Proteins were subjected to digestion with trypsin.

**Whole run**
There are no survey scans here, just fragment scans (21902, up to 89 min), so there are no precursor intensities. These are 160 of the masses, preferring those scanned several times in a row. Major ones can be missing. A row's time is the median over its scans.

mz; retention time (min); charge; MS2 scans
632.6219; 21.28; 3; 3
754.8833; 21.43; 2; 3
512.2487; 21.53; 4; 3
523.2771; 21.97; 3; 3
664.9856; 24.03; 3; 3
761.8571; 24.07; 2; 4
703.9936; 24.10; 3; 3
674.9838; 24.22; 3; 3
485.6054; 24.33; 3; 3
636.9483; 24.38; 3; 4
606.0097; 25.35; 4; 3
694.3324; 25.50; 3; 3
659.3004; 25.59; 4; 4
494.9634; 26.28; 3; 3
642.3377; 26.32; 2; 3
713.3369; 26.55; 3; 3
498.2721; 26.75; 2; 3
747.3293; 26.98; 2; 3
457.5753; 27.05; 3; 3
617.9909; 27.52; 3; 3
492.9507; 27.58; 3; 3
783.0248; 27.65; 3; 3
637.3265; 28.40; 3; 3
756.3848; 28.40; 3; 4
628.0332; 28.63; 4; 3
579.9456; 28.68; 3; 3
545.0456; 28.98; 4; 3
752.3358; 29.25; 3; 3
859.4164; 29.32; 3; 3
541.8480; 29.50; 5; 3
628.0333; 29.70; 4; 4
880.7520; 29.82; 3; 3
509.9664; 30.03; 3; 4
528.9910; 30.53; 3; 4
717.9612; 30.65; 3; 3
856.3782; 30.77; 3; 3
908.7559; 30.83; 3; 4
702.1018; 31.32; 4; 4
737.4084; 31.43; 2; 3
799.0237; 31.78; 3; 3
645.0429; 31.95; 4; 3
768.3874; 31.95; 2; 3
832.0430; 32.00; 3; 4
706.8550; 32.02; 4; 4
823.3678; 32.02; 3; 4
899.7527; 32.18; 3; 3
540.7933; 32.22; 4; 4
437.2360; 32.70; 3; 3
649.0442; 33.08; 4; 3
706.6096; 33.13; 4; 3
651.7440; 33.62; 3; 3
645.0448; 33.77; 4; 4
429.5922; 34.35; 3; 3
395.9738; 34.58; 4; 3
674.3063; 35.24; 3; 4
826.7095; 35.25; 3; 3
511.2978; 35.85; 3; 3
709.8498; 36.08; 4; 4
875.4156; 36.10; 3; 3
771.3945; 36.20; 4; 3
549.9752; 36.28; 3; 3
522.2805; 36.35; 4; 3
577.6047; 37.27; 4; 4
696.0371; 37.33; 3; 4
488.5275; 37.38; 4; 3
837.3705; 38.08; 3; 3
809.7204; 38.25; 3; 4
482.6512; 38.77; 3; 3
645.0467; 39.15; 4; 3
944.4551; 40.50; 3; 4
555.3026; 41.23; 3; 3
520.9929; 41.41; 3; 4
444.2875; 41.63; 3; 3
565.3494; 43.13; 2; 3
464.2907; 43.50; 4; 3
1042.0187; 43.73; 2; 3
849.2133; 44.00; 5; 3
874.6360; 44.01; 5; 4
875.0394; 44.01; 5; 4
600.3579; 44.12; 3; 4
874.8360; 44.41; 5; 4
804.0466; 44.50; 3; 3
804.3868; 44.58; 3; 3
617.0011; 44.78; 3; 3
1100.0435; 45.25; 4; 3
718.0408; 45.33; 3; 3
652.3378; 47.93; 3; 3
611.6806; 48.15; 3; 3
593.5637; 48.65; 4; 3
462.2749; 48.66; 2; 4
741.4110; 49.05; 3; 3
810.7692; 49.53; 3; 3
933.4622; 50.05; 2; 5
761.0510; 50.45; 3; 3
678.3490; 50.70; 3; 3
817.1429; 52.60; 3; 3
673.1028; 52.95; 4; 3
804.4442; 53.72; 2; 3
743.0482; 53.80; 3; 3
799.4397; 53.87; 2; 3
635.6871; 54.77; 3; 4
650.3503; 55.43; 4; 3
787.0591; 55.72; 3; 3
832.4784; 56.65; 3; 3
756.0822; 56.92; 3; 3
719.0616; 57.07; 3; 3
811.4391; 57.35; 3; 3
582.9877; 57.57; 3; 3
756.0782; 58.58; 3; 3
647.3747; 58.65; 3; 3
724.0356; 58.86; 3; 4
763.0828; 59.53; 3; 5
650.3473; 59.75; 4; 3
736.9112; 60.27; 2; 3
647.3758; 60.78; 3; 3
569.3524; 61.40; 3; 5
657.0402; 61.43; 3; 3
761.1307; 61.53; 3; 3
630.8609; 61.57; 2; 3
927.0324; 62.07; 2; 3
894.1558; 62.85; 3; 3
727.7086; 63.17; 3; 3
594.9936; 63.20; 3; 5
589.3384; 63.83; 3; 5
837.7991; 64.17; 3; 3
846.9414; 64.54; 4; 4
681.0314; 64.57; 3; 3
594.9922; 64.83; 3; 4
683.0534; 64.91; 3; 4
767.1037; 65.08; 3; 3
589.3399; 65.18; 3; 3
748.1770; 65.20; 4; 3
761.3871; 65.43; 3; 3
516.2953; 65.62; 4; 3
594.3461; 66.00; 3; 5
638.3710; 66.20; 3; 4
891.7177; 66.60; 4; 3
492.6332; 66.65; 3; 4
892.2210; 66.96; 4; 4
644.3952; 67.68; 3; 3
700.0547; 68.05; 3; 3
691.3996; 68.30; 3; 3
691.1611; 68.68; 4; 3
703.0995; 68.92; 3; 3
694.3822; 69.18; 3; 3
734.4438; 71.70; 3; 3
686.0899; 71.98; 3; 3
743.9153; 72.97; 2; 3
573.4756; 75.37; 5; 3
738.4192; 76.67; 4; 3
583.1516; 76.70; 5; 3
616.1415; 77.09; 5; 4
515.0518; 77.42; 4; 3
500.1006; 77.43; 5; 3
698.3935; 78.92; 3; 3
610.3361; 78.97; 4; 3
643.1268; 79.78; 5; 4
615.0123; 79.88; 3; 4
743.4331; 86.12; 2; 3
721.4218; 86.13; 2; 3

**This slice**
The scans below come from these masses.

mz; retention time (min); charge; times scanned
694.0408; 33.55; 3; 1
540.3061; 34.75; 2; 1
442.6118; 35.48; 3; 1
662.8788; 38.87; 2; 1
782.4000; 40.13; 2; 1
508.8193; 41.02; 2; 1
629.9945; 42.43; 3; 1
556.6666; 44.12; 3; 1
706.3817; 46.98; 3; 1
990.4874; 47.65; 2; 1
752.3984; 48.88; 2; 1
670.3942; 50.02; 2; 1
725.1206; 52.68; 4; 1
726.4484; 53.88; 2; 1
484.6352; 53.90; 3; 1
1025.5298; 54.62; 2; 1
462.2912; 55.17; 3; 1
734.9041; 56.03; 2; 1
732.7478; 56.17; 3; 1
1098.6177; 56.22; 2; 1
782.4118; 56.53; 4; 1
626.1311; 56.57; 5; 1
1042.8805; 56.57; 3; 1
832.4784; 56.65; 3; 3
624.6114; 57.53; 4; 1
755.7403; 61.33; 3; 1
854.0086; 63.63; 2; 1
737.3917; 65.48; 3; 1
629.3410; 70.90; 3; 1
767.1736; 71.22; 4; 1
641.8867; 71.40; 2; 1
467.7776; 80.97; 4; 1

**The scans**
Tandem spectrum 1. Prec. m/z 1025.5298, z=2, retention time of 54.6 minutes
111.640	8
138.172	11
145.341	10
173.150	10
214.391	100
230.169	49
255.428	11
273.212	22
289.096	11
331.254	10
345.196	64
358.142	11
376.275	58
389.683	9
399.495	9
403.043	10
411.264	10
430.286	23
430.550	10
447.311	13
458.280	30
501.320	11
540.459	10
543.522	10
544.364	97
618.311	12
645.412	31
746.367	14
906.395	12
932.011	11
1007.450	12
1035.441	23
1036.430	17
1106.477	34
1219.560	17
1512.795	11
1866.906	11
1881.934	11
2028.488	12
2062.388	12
Peaks accounted for: y1 (376.275); y2 (447.311); y3 (544.364); y4 (645.412); b1 (345.196); b2 (458.280); b3 (618.311); b4 (746.367); b5 (906.395); b6 (1035.441); b7 (1106.477); b8 (1219.560); a2 (430.286); a6 (1007.450); internal C(+57.02)Q (289.096); cleaved tag (230.169)
Match: (+229.16)-DIC(+57.02)QC(+57.02)EALWTPAK(+229.16)
Estimated probability: 0.99

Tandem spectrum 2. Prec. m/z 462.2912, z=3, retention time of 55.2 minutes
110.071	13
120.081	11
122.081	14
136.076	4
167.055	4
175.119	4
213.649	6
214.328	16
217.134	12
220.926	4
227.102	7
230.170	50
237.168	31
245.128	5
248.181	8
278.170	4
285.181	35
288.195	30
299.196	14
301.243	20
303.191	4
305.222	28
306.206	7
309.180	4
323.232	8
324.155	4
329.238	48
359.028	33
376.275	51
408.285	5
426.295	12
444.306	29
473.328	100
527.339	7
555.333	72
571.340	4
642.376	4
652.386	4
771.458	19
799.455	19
Peaks accounted for: y1 (376.275); y2 (473.328); y2(2+) (237.168); b1 (329.238); b2 (426.295); b3 (555.333); b4 (652.386); b5 (799.455); a1 (301.243); a3 (527.339); a5 (771.458); internal PF-CO (217.134); internal PE (227.102); internal PF (245.128); internal PEP (324.155); imm F (120.081); cleaved tag (230.170)
Match: (+229.16)-VPEPFIPK(+229.16)
Estimated probability: 0.99

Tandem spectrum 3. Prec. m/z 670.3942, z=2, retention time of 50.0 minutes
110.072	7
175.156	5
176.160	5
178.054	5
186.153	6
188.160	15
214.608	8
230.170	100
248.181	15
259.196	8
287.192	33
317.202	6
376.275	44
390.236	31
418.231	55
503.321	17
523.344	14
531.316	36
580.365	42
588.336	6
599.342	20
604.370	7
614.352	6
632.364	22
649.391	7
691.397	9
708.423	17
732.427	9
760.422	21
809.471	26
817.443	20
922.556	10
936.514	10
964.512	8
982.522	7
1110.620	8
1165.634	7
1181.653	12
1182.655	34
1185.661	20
Peaks accounted for: y1 (376.275); y2 (523.344); y3 (580.365); y4 (708.423); y5 (809.471); y6 (922.556); b1 (287.192); b2 (418.231); b3 (531.316); b4 (632.364); b5 (760.422); b6 (817.443); b7 (964.512); y4-NH3 (691.397); b4-H2O (614.352); a1 (259.196); a2 (390.236); a3 (503.321); a4 (604.370); a5 (732.427); a7 (936.514); cleaved tag (230.170)
Match: (+229.16)-GMLTQGFK(+229.16)
Estimated probability: 0.99

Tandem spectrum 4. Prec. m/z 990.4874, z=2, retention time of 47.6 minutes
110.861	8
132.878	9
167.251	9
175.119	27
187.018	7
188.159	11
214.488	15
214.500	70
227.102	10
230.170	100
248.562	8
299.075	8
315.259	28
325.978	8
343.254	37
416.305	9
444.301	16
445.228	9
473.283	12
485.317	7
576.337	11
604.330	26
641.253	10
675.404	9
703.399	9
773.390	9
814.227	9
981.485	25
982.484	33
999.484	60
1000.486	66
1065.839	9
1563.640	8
Peaks accounted for: y1 (175.119); y4 (473.283); y7 (773.390); y9 (999.484); b1 (343.254); b2 (444.301); b3 (604.330); b4 (703.399); b6 (981.485); a1 (315.259); a2 (416.305); a3 (576.337); a4 (675.404); internal PENGEN (641.253); cleaved tag (230.170); y9+i (1000.486)
Match: (+229.16)-ITC(+57.02)VYDPENGENIAR
Estimated probability: 0.99

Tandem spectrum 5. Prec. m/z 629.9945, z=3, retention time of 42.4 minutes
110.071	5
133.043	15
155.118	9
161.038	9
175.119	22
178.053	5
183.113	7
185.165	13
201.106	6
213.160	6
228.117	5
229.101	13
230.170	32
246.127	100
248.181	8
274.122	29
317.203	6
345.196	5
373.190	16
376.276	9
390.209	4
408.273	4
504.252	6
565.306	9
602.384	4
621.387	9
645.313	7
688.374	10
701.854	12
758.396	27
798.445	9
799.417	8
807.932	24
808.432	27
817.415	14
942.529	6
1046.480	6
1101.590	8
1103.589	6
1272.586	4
Peaks accounted for: y1 (175.119); y3 (390.209); y4 (504.252); y6 (688.374); y7 (817.415); y9 (1046.480); y11(2+) (645.313); y12(2+) (701.854); y13(2+) (758.396); y14(2+) (807.932); b2 (274.122); b3 (373.190); y11-NH3 (1272.586); a1 (133.043); a2 (246.127); a3 (345.196); internal LV-CO (185.165); internal LV (213.160); y14(2+)+i (808.432)
Match: C(+57.02)LVILSRNDEALNSQR
Estimated probability: 0.99

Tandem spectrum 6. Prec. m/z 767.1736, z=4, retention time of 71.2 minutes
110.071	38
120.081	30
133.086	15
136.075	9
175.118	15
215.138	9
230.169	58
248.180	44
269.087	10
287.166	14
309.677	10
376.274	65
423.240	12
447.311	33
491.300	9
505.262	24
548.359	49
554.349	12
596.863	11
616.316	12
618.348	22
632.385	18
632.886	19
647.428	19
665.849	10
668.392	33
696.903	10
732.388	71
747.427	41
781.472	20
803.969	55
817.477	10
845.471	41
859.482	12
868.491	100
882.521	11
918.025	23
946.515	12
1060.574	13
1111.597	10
Peaks accounted for: y1 (376.274); y2 (447.311); y3 (548.359); y4 (647.428); y8(2+) (596.863); y9(2+) (632.385); y10(2+) (696.903); y11(2+) (747.427); y12(2+) (803.969); y13(2+) (868.491); y14(2+) (918.025); y17(2+) (1060.574); b2 (505.262); b3 (618.348); b4 (732.388); b5 (845.471); b6 (946.515); y13-H2O(2+) (859.482); b3-CH4SO (554.349); b4-CH4SO (668.392); b5-CH4SO (781.472); b6-CH4SO (882.521); a5 (817.477); internal IT (215.138); imm F (120.081); cleaved tag (230.169); y9(2+)+i (632.886)
Match: (+229.16)-M(+15.99)QLNITGNNVEITEALREFVTAK(+229.16)
Estimated probability: 0.99

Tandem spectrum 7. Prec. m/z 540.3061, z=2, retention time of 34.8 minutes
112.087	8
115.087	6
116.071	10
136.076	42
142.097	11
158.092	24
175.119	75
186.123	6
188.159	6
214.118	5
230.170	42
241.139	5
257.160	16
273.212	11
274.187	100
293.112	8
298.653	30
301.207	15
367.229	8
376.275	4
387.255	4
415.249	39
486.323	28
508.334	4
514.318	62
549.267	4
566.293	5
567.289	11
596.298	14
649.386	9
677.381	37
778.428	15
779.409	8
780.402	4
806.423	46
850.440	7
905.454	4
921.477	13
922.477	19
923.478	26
Peaks accounted for: y1 (175.119); y2 (274.187); y4 (566.293); y6 (779.409); b1 (301.207); b2 (415.249); b3 (514.318); b4 (677.381); b5 (806.423); y1-NH3 (158.092); y2-NH3 (257.160); y4-NH3 (549.267); a1 (273.212); a2 (387.255); a3 (486.323); a4 (649.386); a5 (778.428); internal NV-CO (186.123); internal NV (214.118); internal YE (293.112); imm R-NH3 (112.087); imm Y (136.076); cleaved tag (230.170)
Match: (+229.16)-ANVYEVR
Estimated probability: 0.99

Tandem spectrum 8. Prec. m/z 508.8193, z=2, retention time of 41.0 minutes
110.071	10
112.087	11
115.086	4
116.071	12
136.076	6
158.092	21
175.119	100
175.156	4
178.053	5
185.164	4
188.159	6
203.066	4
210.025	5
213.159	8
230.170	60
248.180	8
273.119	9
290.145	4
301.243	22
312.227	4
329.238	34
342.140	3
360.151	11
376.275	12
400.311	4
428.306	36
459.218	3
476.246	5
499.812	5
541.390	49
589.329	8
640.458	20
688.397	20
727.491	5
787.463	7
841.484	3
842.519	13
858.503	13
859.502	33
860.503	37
Peaks accounted for: y1 (175.119); y2 (290.145); y4 (476.246); y5 (589.329); y6 (688.397); b1 (329.238); b2 (428.306); b3 (541.390); b4 (640.458); b5 (727.491); b6 (842.519); y1-NH3 (158.092); y2-NH3 (273.119); y3-NH3 (360.151); y4-NH3 (459.218); a1 (301.243); a2 (400.311); parent-H2O(2+) (499.812); internal VL-CO (185.164); internal SD (203.066); internal VL (213.159); internal VLV (312.227); imm R-NH3 (112.087); cleaved tag (230.170)
Match: (+229.16)-VVLVSDR
Estimated probability: 0.99

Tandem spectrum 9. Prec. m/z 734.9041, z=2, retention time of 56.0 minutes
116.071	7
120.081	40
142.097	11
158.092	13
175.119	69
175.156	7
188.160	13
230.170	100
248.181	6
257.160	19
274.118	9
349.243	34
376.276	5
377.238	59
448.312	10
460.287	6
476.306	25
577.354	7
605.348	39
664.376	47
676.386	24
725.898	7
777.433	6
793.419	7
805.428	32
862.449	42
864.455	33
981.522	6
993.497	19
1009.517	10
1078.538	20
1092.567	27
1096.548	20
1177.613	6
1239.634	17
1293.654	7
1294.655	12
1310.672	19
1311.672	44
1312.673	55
Peaks accounted for: y1 (175.119); y4 (460.287); y6 (664.376); y7 (793.419); y8 (864.455); y9 (993.497); y10 (1092.567); b1 (377.238); b2 (476.306); b3 (605.348); b4 (676.386); b5 (805.428); b6 (862.449); b7 (1009.517); b8 (1096.548); y1-NH3 (158.092); y2-NH3 (257.160); b8-H2O (1078.538); b9-H2O (1177.613); a1 (349.243); a2 (448.312); a3 (577.354); a5 (777.433); a7 (981.522); parent-H2O(2+) (725.898); imm F (120.081); cleaved tag (230.170)
Match: (+229.16)-FVEAEGFSVVR
Estimated probability: 0.99

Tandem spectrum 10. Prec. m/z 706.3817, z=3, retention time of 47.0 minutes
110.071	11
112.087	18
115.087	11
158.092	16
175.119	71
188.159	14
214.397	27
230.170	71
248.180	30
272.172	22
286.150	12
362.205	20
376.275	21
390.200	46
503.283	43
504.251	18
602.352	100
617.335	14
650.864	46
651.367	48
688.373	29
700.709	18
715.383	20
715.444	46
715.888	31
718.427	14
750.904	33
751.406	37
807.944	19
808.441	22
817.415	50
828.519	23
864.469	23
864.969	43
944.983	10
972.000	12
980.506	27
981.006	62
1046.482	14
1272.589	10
Against scan 5, the neutral mass is about 229.16 Da heavier. Shared peaks include that scan's y1, y4, y6, y7 and y9. Moved by the same mass: that scan's b2 to 503.283, b3 to 602.352.
Peaks accounted for: y1 (175.119); y4 (504.251); y5 (617.335); y6 (688.373); y7 (817.415); y9 (1046.482); b1 (390.200); b2 (503.283); b3 (602.352); b5 (828.519); b9(2+) (650.864); b10(2+) (715.383); b11(2+) (750.904); b13(2+) (864.469); y1-NH3 (158.092); y2-NH3 (286.150); y11-NH3 (1272.589); a1 (362.205); parent-NH3(3+) (700.709); imm R-NH3 (112.087); cleaved tag (230.170); b9(2+)+i (651.367); b10(2+)+i (715.888); b11(2+)+i (751.406); b13(2+)+i (864.969)
Match: (+229.16)-C(+57.02)LVILSRNDEALNSQR
Estimated probability: 0.99

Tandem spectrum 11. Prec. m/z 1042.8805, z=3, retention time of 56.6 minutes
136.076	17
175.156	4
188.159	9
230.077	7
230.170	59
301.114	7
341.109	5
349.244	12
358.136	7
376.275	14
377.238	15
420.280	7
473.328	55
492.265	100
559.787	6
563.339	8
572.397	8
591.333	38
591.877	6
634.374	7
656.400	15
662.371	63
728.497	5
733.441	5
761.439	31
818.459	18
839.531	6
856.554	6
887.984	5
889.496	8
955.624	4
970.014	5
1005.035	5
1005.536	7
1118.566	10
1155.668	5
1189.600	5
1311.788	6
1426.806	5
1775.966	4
Peaks accounted for: y1 (376.275); y2 (473.328); y3 (572.397); y4 (728.497); y5 (856.554); y6 (955.624); y8(2+) (591.877); y9 (1311.788); y9(2+) (656.400); y13(2+) (887.984); y15(2+) (1005.035); b1 (377.238); b2 (492.265); b3 (591.333); b4 (662.371); b5 (761.439); b6 (818.459); b7 (889.496); b9 (1118.566); b10 (1189.600); y5-NH3 (839.531); a1 (349.244); a3 (563.339); a4 (634.374); a5 (733.441); internal ND (230.077); internal AND (301.114); internal GAND (358.136); imm Y (136.076); cleaved tag (230.170); y15(2+)+i (1005.536)
Match: (+229.16)-FDVAVGANDAYGQYDENLVQRVPK(+229.16)
Estimated probability: 0.99

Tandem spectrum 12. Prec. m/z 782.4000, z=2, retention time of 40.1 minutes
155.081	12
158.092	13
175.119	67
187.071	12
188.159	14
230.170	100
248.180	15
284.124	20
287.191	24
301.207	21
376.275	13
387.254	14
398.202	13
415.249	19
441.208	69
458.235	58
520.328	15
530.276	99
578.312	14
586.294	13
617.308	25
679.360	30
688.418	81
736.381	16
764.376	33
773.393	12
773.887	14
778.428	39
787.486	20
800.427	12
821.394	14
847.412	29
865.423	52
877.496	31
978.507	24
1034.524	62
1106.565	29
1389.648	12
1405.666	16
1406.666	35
Peaks accounted for: y1 (175.119); y4 (458.235); y5 (586.294); y7 (800.427); y9 (1034.524); b1 (287.191); b2 (415.249); b3 (530.276); b4 (617.308); b5 (764.376); b6 (865.423); b7 (978.507); b8 (1106.565); y1-NH3 (158.092); y4-NH3 (441.208); b6-H2O (847.412); a2 (387.254); a5 (736.381); parent-H2O(2+) (773.393); parent-NH3(2+) (773.887); internal PG (155.081); internal GE (187.071); internal PGE (284.124); cleaved tag (230.170)
Match: (+229.16)-GQDSFTIQPGER
Estimated probability: 0.99
Likely interfering peptide: (+229.16)-AYNTVVPASGK(+229.16) [z=2] - y1 (376.275); y3 (520.328); b3 (578.312); b4 (679.360); y5 (688.418); b5 (778.428); y6 (787.486); b6 (877.496)

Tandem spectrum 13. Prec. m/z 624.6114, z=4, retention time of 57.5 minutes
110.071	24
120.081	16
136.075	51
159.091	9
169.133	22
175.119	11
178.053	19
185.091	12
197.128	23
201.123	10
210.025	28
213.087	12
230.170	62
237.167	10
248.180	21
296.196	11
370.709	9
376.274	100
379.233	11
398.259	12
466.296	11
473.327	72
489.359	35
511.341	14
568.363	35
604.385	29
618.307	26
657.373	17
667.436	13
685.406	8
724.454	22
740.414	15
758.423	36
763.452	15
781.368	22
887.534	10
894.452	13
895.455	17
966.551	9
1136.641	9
Peaks accounted for: y1 (376.274); y2 (489.359); y3 (604.385); b2 (398.259); b3 (511.341); b4 (568.363); b5 (667.436); b6 (724.454); b9 (966.551); y10-H2O(2+) (657.373); internal PVV (296.196); cleaved tag (230.170)
Match: (+229.16)-PAIGVGAGNTPVVIDETADIK(+229.16)
Estimated probability: 0.90

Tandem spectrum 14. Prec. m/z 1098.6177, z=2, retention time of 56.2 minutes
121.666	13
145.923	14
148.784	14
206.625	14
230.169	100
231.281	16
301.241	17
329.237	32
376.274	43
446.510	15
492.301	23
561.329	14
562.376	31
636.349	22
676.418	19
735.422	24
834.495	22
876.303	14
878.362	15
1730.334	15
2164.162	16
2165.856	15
Peaks accounted for: y1 (376.274); y3 (562.376); y4 (676.418); b1 (329.237); b2 (492.301); b4 (636.349); b5 (735.422); b6 (834.495); b3-H2O (561.329); a1 (301.241); cleaved tag (230.169)
Match: (+229.16)-VYSGVVNSGDTVLNSVK(+229.16)
Estimated probability: 0.99

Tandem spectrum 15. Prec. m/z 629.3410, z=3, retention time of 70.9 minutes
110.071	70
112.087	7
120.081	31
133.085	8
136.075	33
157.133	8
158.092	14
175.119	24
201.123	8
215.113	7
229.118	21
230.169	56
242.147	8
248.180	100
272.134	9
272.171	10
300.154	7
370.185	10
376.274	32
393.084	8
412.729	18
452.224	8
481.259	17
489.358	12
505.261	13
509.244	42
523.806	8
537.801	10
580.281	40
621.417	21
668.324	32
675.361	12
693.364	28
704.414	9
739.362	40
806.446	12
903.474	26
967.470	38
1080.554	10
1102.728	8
Peaks accounted for: y1 (175.119); y4 (452.224); y5 (509.244); y6 (580.281); y7 (693.364); y8 (806.446); b3 (505.261); b4 (668.324); b5 (739.362); b7 (967.470); b8 (1080.554); y1-NH3 (158.092); y2-NH3 (215.113); y3-NH3 (272.134); b5-CH4SO (675.361); b7-CH4SO (903.474); internal ID-CO (201.123); internal ID (229.118); internal LAG (242.147); internal AID (300.154); imm R-NH3 (112.087); imm Y (136.075); cleaved tag (230.169)
Match: (+229.16)-M(+15.99)GAYAIDLLLAGYGGR
Estimated probability: 0.99

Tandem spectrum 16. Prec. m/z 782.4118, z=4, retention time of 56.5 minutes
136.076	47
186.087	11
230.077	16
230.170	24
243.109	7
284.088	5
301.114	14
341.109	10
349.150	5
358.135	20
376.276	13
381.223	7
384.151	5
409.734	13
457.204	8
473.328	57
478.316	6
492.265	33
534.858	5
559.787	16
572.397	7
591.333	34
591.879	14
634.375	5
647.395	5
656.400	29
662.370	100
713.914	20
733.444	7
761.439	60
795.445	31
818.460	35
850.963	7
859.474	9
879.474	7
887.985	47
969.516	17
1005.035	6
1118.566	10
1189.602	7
Same neutral mass as scan 11, in a different charge state and at about the same time. Shared peaks include that scan's b10, y1, y2, y3, y8(2+), y9(2+), y13(2+) and y15(2+).
Peaks accounted for: y1 (376.276); y2 (473.328); y3 (572.397); y6(2+) (478.316); y7(2+) (534.858); y8(2+) (591.879); y9(2+) (656.400); y10(2+) (713.914); y11(2+) (795.445); y12(2+) (859.474); y13(2+) (887.985); y14(2+) (969.516); y15(2+) (1005.035); b2 (492.265); b3 (591.333); b4 (662.370); b5 (761.439); b6 (818.460); b9 (1118.566); b10 (1189.602); y9-H2O(2+) (647.395); y12-NH3(2+) (850.963); y13-NH3(2+) (879.474); a4 (634.375); a5 (733.444); internal AN (186.087); internal ND (230.077); internal GAN (243.109); internal AND (301.114); internal YGQ (349.150); internal GAND (358.135); imm Y (136.076); cleaved tag (230.170)
Match: (+229.16)-FDVAVGANDAYGQYDENLVQRVPK(+229.16)
Estimated probability: 0.99

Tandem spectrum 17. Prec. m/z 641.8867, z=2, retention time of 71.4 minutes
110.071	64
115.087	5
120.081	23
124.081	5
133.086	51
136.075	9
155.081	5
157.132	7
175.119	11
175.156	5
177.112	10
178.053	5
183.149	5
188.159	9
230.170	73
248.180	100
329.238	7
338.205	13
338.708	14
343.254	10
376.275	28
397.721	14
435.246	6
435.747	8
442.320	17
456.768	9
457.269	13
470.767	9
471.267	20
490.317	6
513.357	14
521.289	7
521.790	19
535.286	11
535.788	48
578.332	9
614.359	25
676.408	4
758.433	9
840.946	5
Peaks accounted for: none made
Match: no reliable match

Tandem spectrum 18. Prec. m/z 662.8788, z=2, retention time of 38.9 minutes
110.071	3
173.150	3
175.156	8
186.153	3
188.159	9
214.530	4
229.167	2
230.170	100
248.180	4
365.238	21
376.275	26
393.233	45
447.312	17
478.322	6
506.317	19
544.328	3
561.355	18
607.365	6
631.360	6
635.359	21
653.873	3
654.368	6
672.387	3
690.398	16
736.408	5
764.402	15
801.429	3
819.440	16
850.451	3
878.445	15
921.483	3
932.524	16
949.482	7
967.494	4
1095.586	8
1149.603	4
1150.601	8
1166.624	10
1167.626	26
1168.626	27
Peaks accounted for: y1 (376.275); y2 (447.312); y3 (561.355); y4 (690.398); y5 (819.440); y6 (932.524); b1 (393.233); b2 (506.317); b3 (635.359); b4 (764.402); b5 (878.445); b6 (949.482); y3-NH3 (544.328); y4-H2O (672.387); y5-H2O (801.429); a1 (365.238); a2 (478.322); a3 (607.365); a4 (736.408); a5 (850.451); a6 (921.483); parent-H2O(2+) (653.873); parent-NH3(2+) (654.368); cleaved tag (230.170)
Match: (+229.16)-YLEENAK(+229.16)
Estimated probability: 0.99

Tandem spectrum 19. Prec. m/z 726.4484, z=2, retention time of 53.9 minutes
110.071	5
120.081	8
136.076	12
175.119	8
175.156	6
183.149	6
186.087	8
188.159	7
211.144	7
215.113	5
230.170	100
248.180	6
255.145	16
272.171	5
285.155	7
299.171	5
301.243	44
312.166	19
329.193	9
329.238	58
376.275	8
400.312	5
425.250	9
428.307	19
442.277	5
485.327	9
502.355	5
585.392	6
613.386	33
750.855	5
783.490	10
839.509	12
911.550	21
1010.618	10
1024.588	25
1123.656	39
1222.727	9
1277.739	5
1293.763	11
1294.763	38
Peaks accounted for: y1 (175.119); y2 (272.171); y3 (329.193); y4 (442.277); y8 (839.509); y10 (1024.588); y11 (1123.656); b1 (329.238); b2 (428.307); b3 (485.327); b4 (613.386); b6 (783.490); b7 (911.550); b8 (1010.618); y2-NH3 (255.145); y3-NH3 (312.166); y4-NH3 (425.250); a1 (301.243); a2 (400.312); a4 (585.392); internal GQ (186.087); internal VGQ (285.155); internal GQL (299.171); cleaved tag (230.170)
Match: (+229.16)-VVGQLGQVLGPR
Estimated probability: 0.99

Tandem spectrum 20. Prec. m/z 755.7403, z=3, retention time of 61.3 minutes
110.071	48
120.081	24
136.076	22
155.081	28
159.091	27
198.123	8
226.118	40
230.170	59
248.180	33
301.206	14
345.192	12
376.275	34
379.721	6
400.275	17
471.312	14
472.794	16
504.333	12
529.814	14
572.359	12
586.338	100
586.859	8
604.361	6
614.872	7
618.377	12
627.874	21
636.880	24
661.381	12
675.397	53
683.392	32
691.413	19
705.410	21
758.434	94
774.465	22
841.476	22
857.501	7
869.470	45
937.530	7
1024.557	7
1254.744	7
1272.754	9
Peaks accounted for: y1 (376.275); y2 (504.333); y3 (618.377); y4 (675.397); y5 (774.465); y6 (937.530); y7 (1024.557); b1 (301.206); b2 (400.275); b3 (471.312); b4 (586.338); b5 (683.392); b6 (869.470); a6 (841.476); internal PG (155.081); internal PGA (226.118); imm F (120.081); imm Y (136.076); imm W (159.091); cleaved tag (230.170)
Match: (+229.16)-AVADPWPGAFSYVGNQK(+229.16)
Estimated probability: 0.99

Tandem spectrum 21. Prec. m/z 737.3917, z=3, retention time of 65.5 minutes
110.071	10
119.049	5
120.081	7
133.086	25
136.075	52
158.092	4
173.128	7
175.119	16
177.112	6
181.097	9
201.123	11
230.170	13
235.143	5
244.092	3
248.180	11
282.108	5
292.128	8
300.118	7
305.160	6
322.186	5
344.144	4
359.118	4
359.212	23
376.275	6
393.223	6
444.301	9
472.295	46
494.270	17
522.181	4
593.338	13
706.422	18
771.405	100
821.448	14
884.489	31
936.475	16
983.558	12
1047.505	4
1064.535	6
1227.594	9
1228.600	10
Peaks accounted for: y1 (175.119); y2 (322.186); y3 (393.223); y4 (494.270); y5 (593.338); y6 (706.422); y7 (821.448); y8 (936.475); y9 (1064.535); y10 (1227.594); b1 (359.212); b2 (472.295); b5 (771.405); b6 (884.489); b7 (983.558); y1-NH3 (158.092); y2-NH3 (305.160); y9-NH3 (1047.505); a2 (444.301); internal VT-CO (173.128); internal VT (201.123); internal QD (244.092); internal PSD-H2O (282.108); internal YQ (292.128); internal PSD (300.118); internal DDL (344.144); internal QDD (359.118); internal YQDD (522.181); imm F (120.081); imm Y (136.075); cleaved tag (230.170); y10+i (1228.600)
Match: (+229.16)-EIPSDIVYQDDLVTAFR
Estimated probability: 0.99

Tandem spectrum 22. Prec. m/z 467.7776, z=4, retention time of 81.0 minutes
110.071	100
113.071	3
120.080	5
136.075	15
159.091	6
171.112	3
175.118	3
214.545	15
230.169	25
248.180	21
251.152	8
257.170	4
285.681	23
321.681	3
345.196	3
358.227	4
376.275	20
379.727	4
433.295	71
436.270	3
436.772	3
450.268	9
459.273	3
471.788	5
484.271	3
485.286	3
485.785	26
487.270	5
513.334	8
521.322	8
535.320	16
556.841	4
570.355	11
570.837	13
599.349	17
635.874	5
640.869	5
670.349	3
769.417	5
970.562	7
Peaks accounted for: y1 (376.275); y2 (433.295); y3 (570.355); y3(2+) (285.681); y8(2+) (485.286); b1 (345.196); b2(2+) (251.152); b5(2+) (450.268); b6 (970.562); b6(2+) (485.785); b7(2+) (535.320); b8(2+) (570.837); b9(2+) (599.349); b2-NH3 (484.271); b3-NH3 (670.349); b4-NH3 (769.417); b10-H2O(2+) (640.869); internal AV (171.112); imm H (110.071); imm W (159.091); cleaved tag (230.169)
Match: (+229.16)-DRWVLAVAGTHGK(+229.16)
Estimated probability: 0.99

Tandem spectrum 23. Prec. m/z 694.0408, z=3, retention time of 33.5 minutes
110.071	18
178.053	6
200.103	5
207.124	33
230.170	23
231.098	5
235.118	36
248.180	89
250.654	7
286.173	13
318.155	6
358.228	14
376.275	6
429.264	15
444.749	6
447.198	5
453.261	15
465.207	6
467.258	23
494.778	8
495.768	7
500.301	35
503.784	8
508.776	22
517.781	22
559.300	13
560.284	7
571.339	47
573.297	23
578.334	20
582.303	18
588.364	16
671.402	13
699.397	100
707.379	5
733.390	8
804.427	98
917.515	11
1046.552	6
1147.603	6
Peaks accounted for: b2 (358.228); b3 (429.264); b4 (500.301); b5 (571.339); cleaved tag (230.170)
Match: (+229.16)-AGAAAGGTGPLAARAGEPAER
Estimated probability: 0.60
Alternative assignments: none of these (0.40)

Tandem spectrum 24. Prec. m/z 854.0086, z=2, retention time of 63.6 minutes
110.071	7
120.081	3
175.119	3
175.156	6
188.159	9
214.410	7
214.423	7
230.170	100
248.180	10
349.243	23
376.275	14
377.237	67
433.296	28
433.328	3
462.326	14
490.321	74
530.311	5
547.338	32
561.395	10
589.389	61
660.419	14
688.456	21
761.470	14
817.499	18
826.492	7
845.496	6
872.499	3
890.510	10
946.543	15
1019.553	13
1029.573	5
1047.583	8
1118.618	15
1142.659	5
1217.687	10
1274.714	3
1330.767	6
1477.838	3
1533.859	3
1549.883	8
Peaks accounted for: y1 (376.275); y2 (433.296); y3 (547.338); y4 (660.419); y5 (761.470); y6 (890.510); y7 (1019.553); y8 (1118.618); y9 (1217.687); y10 (1330.767); b1 (377.237); b2 (490.321); b3 (589.389); b4 (688.456); b5 (817.499); b6 (946.543); b7 (1047.583); b9 (1274.714); y3-NH3 (530.311); y6-H2O (872.499); b7-H2O (1029.573); b8-H2O (1142.659); a1 (349.243); a2 (462.326); a3 (561.395); parent-NH3(2+) (845.496); imm F (120.081); cleaved tag (230.170)
Match: (+229.16)-FLVVEETINGK(+229.16)
Estimated probability: 0.99

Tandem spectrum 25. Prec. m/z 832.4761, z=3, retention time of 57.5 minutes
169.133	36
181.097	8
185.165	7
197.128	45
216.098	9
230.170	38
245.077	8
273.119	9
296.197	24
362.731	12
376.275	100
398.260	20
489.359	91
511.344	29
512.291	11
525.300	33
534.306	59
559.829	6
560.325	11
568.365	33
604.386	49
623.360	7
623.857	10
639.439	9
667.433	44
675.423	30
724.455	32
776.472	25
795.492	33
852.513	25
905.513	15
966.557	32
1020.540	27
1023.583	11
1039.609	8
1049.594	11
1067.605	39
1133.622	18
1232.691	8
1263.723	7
Same neutral mass as scan 13, at another charge and at about the same time. Shared peaks include that scan's b3, b4, b5, b6, b9, y1, y2 and y3.
Peaks accounted for: y1 (376.275); y2 (489.359); y3 (604.386); y4 (675.423); y5 (776.472); y6 (905.513); y7 (1020.540); y8 (1133.622); y9 (1232.691); b2 (398.260); b3 (511.344); b4 (568.365); b5 (667.433); b6 (724.455); b7 (795.492); b8 (852.513); b9 (966.557); b10 (1067.605); b12 (1263.723); a5 (639.439); a10 (1039.609); internal PV-CO (169.133); internal PV (197.128); internal NT (216.098); internal DE (245.077); internal GNT (273.119); internal PVV (296.197); cleaved tag (230.170)
Match: (+229.16)-PAIGVGAGNTPVVIDETADIK(+229.16)
Estimated probability: 0.99

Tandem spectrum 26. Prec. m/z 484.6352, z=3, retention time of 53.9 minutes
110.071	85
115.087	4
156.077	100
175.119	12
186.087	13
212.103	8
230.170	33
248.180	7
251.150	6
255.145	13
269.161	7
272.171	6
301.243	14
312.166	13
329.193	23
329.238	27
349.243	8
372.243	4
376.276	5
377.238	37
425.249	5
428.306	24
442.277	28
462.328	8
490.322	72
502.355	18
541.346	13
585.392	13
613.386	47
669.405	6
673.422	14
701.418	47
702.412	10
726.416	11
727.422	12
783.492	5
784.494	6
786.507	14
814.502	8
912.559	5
Same neutral mass as scan 19, at another charge and at about the same time. Shared peaks include that scan's b1, b2, b4, b6, y1, y2, y3 and y4.
Peaks accounted for: y1 (175.119); y2 (272.171); y3 (329.193); y4 (442.277); y5 (541.346); y6 (669.405); b1 (329.238); b2 (428.306); b4 (613.386); b6 (783.492); y2-NH3 (255.145); y3-NH3 (312.166); y4-NH3 (425.249); a1 (301.243); a4 (585.392); cleaved tag (230.170)
Match: (+229.16)-VVGQLGQVLGPR
Estimated probability: 0.99

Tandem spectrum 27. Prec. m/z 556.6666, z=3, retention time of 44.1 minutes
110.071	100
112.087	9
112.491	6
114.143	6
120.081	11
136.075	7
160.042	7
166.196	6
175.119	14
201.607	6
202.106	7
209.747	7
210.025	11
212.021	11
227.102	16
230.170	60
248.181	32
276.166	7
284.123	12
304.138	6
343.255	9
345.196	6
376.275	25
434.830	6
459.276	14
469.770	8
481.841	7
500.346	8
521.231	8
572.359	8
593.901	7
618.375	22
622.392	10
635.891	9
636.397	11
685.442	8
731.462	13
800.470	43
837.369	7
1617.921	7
Peaks accounted for: y1 (376.275); y3 (618.375); y4 (731.462); b2 (459.276); b3 (572.359); b4 (685.442); b5 (800.470); imm H (110.071); cleaved tag (230.170)
Match: (+229.16)-QTLIDHLNQK(+229.16)
Estimated probability: 0.99

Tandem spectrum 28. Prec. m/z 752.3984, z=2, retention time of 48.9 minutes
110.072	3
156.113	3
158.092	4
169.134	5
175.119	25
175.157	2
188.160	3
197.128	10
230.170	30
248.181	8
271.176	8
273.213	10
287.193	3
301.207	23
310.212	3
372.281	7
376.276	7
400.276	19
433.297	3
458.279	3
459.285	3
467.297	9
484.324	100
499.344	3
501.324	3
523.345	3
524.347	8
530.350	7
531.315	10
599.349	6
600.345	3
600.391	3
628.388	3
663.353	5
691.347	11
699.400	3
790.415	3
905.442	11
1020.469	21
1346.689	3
Peaks accounted for: y1 (175.119); y4 (484.324); y5 (599.349); b1 (301.207); b2 (400.276); b3 (531.315); b4 (691.347); b5 (790.415); b6 (905.442); b7 (1020.469); y1-NH3 (158.092); y2-NH3 (271.176); y4-NH3 (467.297); a1 (273.213); a2 (372.281); a4 (663.353); internal PV-CO (169.134); internal PV (197.128); internal PVI (310.212); cleaved tag (230.170)
Match: (+229.16)-AVMC(+57.02)VDDPVIR
Estimated probability: 0.99

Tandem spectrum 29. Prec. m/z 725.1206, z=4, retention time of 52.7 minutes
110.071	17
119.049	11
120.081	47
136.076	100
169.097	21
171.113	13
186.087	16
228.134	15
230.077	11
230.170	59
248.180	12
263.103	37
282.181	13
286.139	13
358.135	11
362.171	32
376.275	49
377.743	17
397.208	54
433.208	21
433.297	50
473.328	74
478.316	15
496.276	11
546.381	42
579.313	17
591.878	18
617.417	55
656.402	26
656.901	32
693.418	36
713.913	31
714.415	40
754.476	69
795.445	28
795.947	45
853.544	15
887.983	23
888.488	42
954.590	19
Compared with scan 16, the neutral mass is about 229.16 Da lighter. The peaks in common include that scan's y1, y2, y6(2+), y8(2+), y9(2+), y10(2+), y11(2+) and y13(2+). Moved by the same mass: scan 16's b2 to 263.103, b3 to 362.171, b4 to 433.208.
Peaks accounted for: y1 (376.275); y2 (473.328); y6(2+) (478.316); y8(2+) (591.878); y9(2+) (656.402); y10(2+) (713.913); y11(2+) (795.445); y13(2+) (887.983); b2 (263.103); b3 (362.171); b4 (433.208); internal AVG (228.134); internal DVA (286.139); internal GAND (358.135); imm F (120.081); imm Y (136.076); cleaved tag (230.170); y9(2+)+i (656.901); y10(2+)+i (714.415); y11(2+)+i (795.947); y13(2+)+i (888.488)
Match: FDVAVGANDAYGQYDENLVQRVPK(+229.16)
Estimated probability: 0.90

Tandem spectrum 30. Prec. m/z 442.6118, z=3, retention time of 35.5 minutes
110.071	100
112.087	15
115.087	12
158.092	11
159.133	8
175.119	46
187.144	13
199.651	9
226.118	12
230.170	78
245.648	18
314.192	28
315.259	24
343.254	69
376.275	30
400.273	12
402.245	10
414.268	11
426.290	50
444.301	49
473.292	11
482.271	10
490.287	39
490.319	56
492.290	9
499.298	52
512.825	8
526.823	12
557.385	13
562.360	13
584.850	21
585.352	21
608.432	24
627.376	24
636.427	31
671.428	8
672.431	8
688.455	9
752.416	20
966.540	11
Peaks accounted for: y1 (175.119); y3 (402.245); y4 (499.298); y8(2+) (492.290); b1 (343.254); b2 (444.301); b3 (557.385); b4 (671.428); b5(2+) (414.268); b7(2+) (526.823); y1-NH3 (158.092); y4-NH3 (482.271); y6-NH3 (752.416); y8-NH3 (966.540); b2-H2O (426.290); a1 (315.259); internal PQ (226.118); imm R-NH3 (112.087); cleaved tag (230.170)
Match: (+229.16)-ITINRPQVR
Estimated probability: 0.99

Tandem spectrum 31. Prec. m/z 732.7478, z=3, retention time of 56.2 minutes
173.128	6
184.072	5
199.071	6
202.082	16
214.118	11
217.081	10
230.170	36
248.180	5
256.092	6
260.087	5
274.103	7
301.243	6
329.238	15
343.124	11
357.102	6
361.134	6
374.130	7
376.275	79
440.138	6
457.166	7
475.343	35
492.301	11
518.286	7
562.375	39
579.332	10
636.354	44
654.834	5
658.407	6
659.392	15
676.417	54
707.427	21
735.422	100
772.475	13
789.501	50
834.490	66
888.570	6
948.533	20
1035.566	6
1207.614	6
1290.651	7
Same neutral mass as scan 14, at another charge and at about the same time. Recurring here: scan 14's b1, b2, b4, b5, b6, y1, y3 and y4.
Peaks accounted for: y1 (376.275); y2 (475.343); y3 (562.375); y4 (676.417); y5 (789.501); y6 (888.570); b1 (329.238); b2 (492.301); b3 (579.332); b4 (636.354); b5 (735.422); b6 (834.490); b7 (948.533); b8 (1035.566); b10 (1207.614); y4-H2O (658.407); y4-NH3 (659.392); y5-NH3 (772.475); b11-H2O (1290.651); a1 (301.243); a5 (707.427); internal NS-H2O (184.072); internal DT-H2O (199.071); internal NS (202.082); internal VN (214.118); internal DT (217.081); internal GDT-H2O (256.092); internal SGD (260.087); internal GDT (274.103); internal SGDT (361.134); internal NSGD (374.130); cleaved tag (230.170)
Match: (+229.16)-VYSGVVNSGDTVLNSVK(+229.16)
Estimated probability: 0.99

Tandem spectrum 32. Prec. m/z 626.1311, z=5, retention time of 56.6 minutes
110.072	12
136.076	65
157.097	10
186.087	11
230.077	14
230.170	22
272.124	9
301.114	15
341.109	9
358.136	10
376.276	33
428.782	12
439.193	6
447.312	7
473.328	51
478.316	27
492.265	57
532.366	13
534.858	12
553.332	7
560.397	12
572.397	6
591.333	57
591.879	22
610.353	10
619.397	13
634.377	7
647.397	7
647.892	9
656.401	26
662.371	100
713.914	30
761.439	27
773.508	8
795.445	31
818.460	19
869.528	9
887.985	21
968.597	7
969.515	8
Same neutral mass as scan 11, at another charge and at about the same time. Shared peaks include that scan's b5, b6, y1, y2, y3, y8(2+), y9(2+) and y13(2+).
Peaks accounted for: y1 (376.276); y2 (473.328); y3 (572.397); y5(2+) (428.782); y6(2+) (478.316); y7(2+) (534.858); y8(2+) (591.879); y9(2+) (656.401); y10(2+) (713.914); y11(2+) (795.445); y13(2+) (887.985); y14(2+) (969.515); b2 (492.265); b3 (591.333); b4 (662.371); b5 (761.439); b6 (818.460); y9-H2O(2+) (647.397); y9-NH3(2+) (647.892); a4 (634.377); internal VG (157.097); internal AN (186.087); internal ND (230.077); internal AND (301.114); internal GAND (358.136); imm Y (136.076); cleaved tag (230.170)
Match: (+229.16)-FDVAVGANDAYGQYDENLVQRVPK(+229.16)
Estimated probability: 0.99

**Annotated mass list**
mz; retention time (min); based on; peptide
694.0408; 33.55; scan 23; (+229.16)-AGAAAGGTGPLAARAGEPAER (uncertain)
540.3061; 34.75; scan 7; (+229.16)-ANVYEVR
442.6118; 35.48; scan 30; (+229.16)-ITINRPQVR
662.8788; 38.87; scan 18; (+229.16)-YLEENAK(+229.16)
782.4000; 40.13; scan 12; (+229.16)-GQDSFTIQPGER
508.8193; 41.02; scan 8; (+229.16)-VVLVSDR
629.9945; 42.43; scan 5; C(+57.02)LVILSRNDEALNSQR
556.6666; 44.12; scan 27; (+229.16)-QTLIDHLNQK(+229.16)
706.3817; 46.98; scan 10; (+229.16)-C(+57.02)LVILSRNDEALNSQR
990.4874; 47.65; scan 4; (+229.16)-ITC(+57.02)VYDPENGENIAR
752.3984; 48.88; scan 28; (+229.16)-AVMC(+57.02)VDDPVIR
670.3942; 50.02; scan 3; (+229.16)-GMLTQGFK(+229.16)
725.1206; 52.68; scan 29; FDVAVGANDAYGQYDENLVQRVPK(+229.16)
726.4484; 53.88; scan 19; (+229.16)-VVGQLGQVLGPR
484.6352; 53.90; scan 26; (+229.16)-VVGQLGQVLGPR
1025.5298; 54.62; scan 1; (+229.16)-DIC(+57.02)QC(+57.02)EALWTPAK(+229.16)
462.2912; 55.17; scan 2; (+229.16)-VPEPFIPK(+229.16)
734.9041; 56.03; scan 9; (+229.16)-FVEAEGFSVVR
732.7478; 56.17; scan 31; (+229.16)-VYSGVVNSGDTVLNSVK(+229.16)
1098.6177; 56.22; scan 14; (+229.16)-VYSGVVNSGDTVLNSVK(+229.16)
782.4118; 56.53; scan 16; (+229.16)-FDVAVGANDAYGQYDENLVQRVPK(+229.16)
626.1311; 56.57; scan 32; (+229.16)-FDVAVGANDAYGQYDENLVQRVPK(+229.16)
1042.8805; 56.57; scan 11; (+229.16)-FDVAVGANDAYGQYDENLVQRVPK(+229.16)
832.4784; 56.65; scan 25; (+229.16)-PAIGVGAGNTPVVIDETADIK(+229.16)
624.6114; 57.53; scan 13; (+229.16)-PAIGVGAGNTPVVIDETADIK(+229.16)
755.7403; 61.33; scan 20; (+229.16)-AVADPWPGAFSYVGNQK(+229.16)
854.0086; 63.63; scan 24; (+229.16)-FLVVEETINGK(+229.16)
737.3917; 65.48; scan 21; (+229.16)-EIPSDIVYQDDLVTAFR
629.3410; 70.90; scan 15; (+229.16)-M(+15.99)GAYAIDLLLAGYGGR
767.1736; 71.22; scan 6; (+229.16)-M(+15.99)QLNITGNNVEITEALREFVTAK(+229.16)
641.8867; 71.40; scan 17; unassigned
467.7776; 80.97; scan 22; (+229.16)-DRWVLAVAGTHGK(+229.16)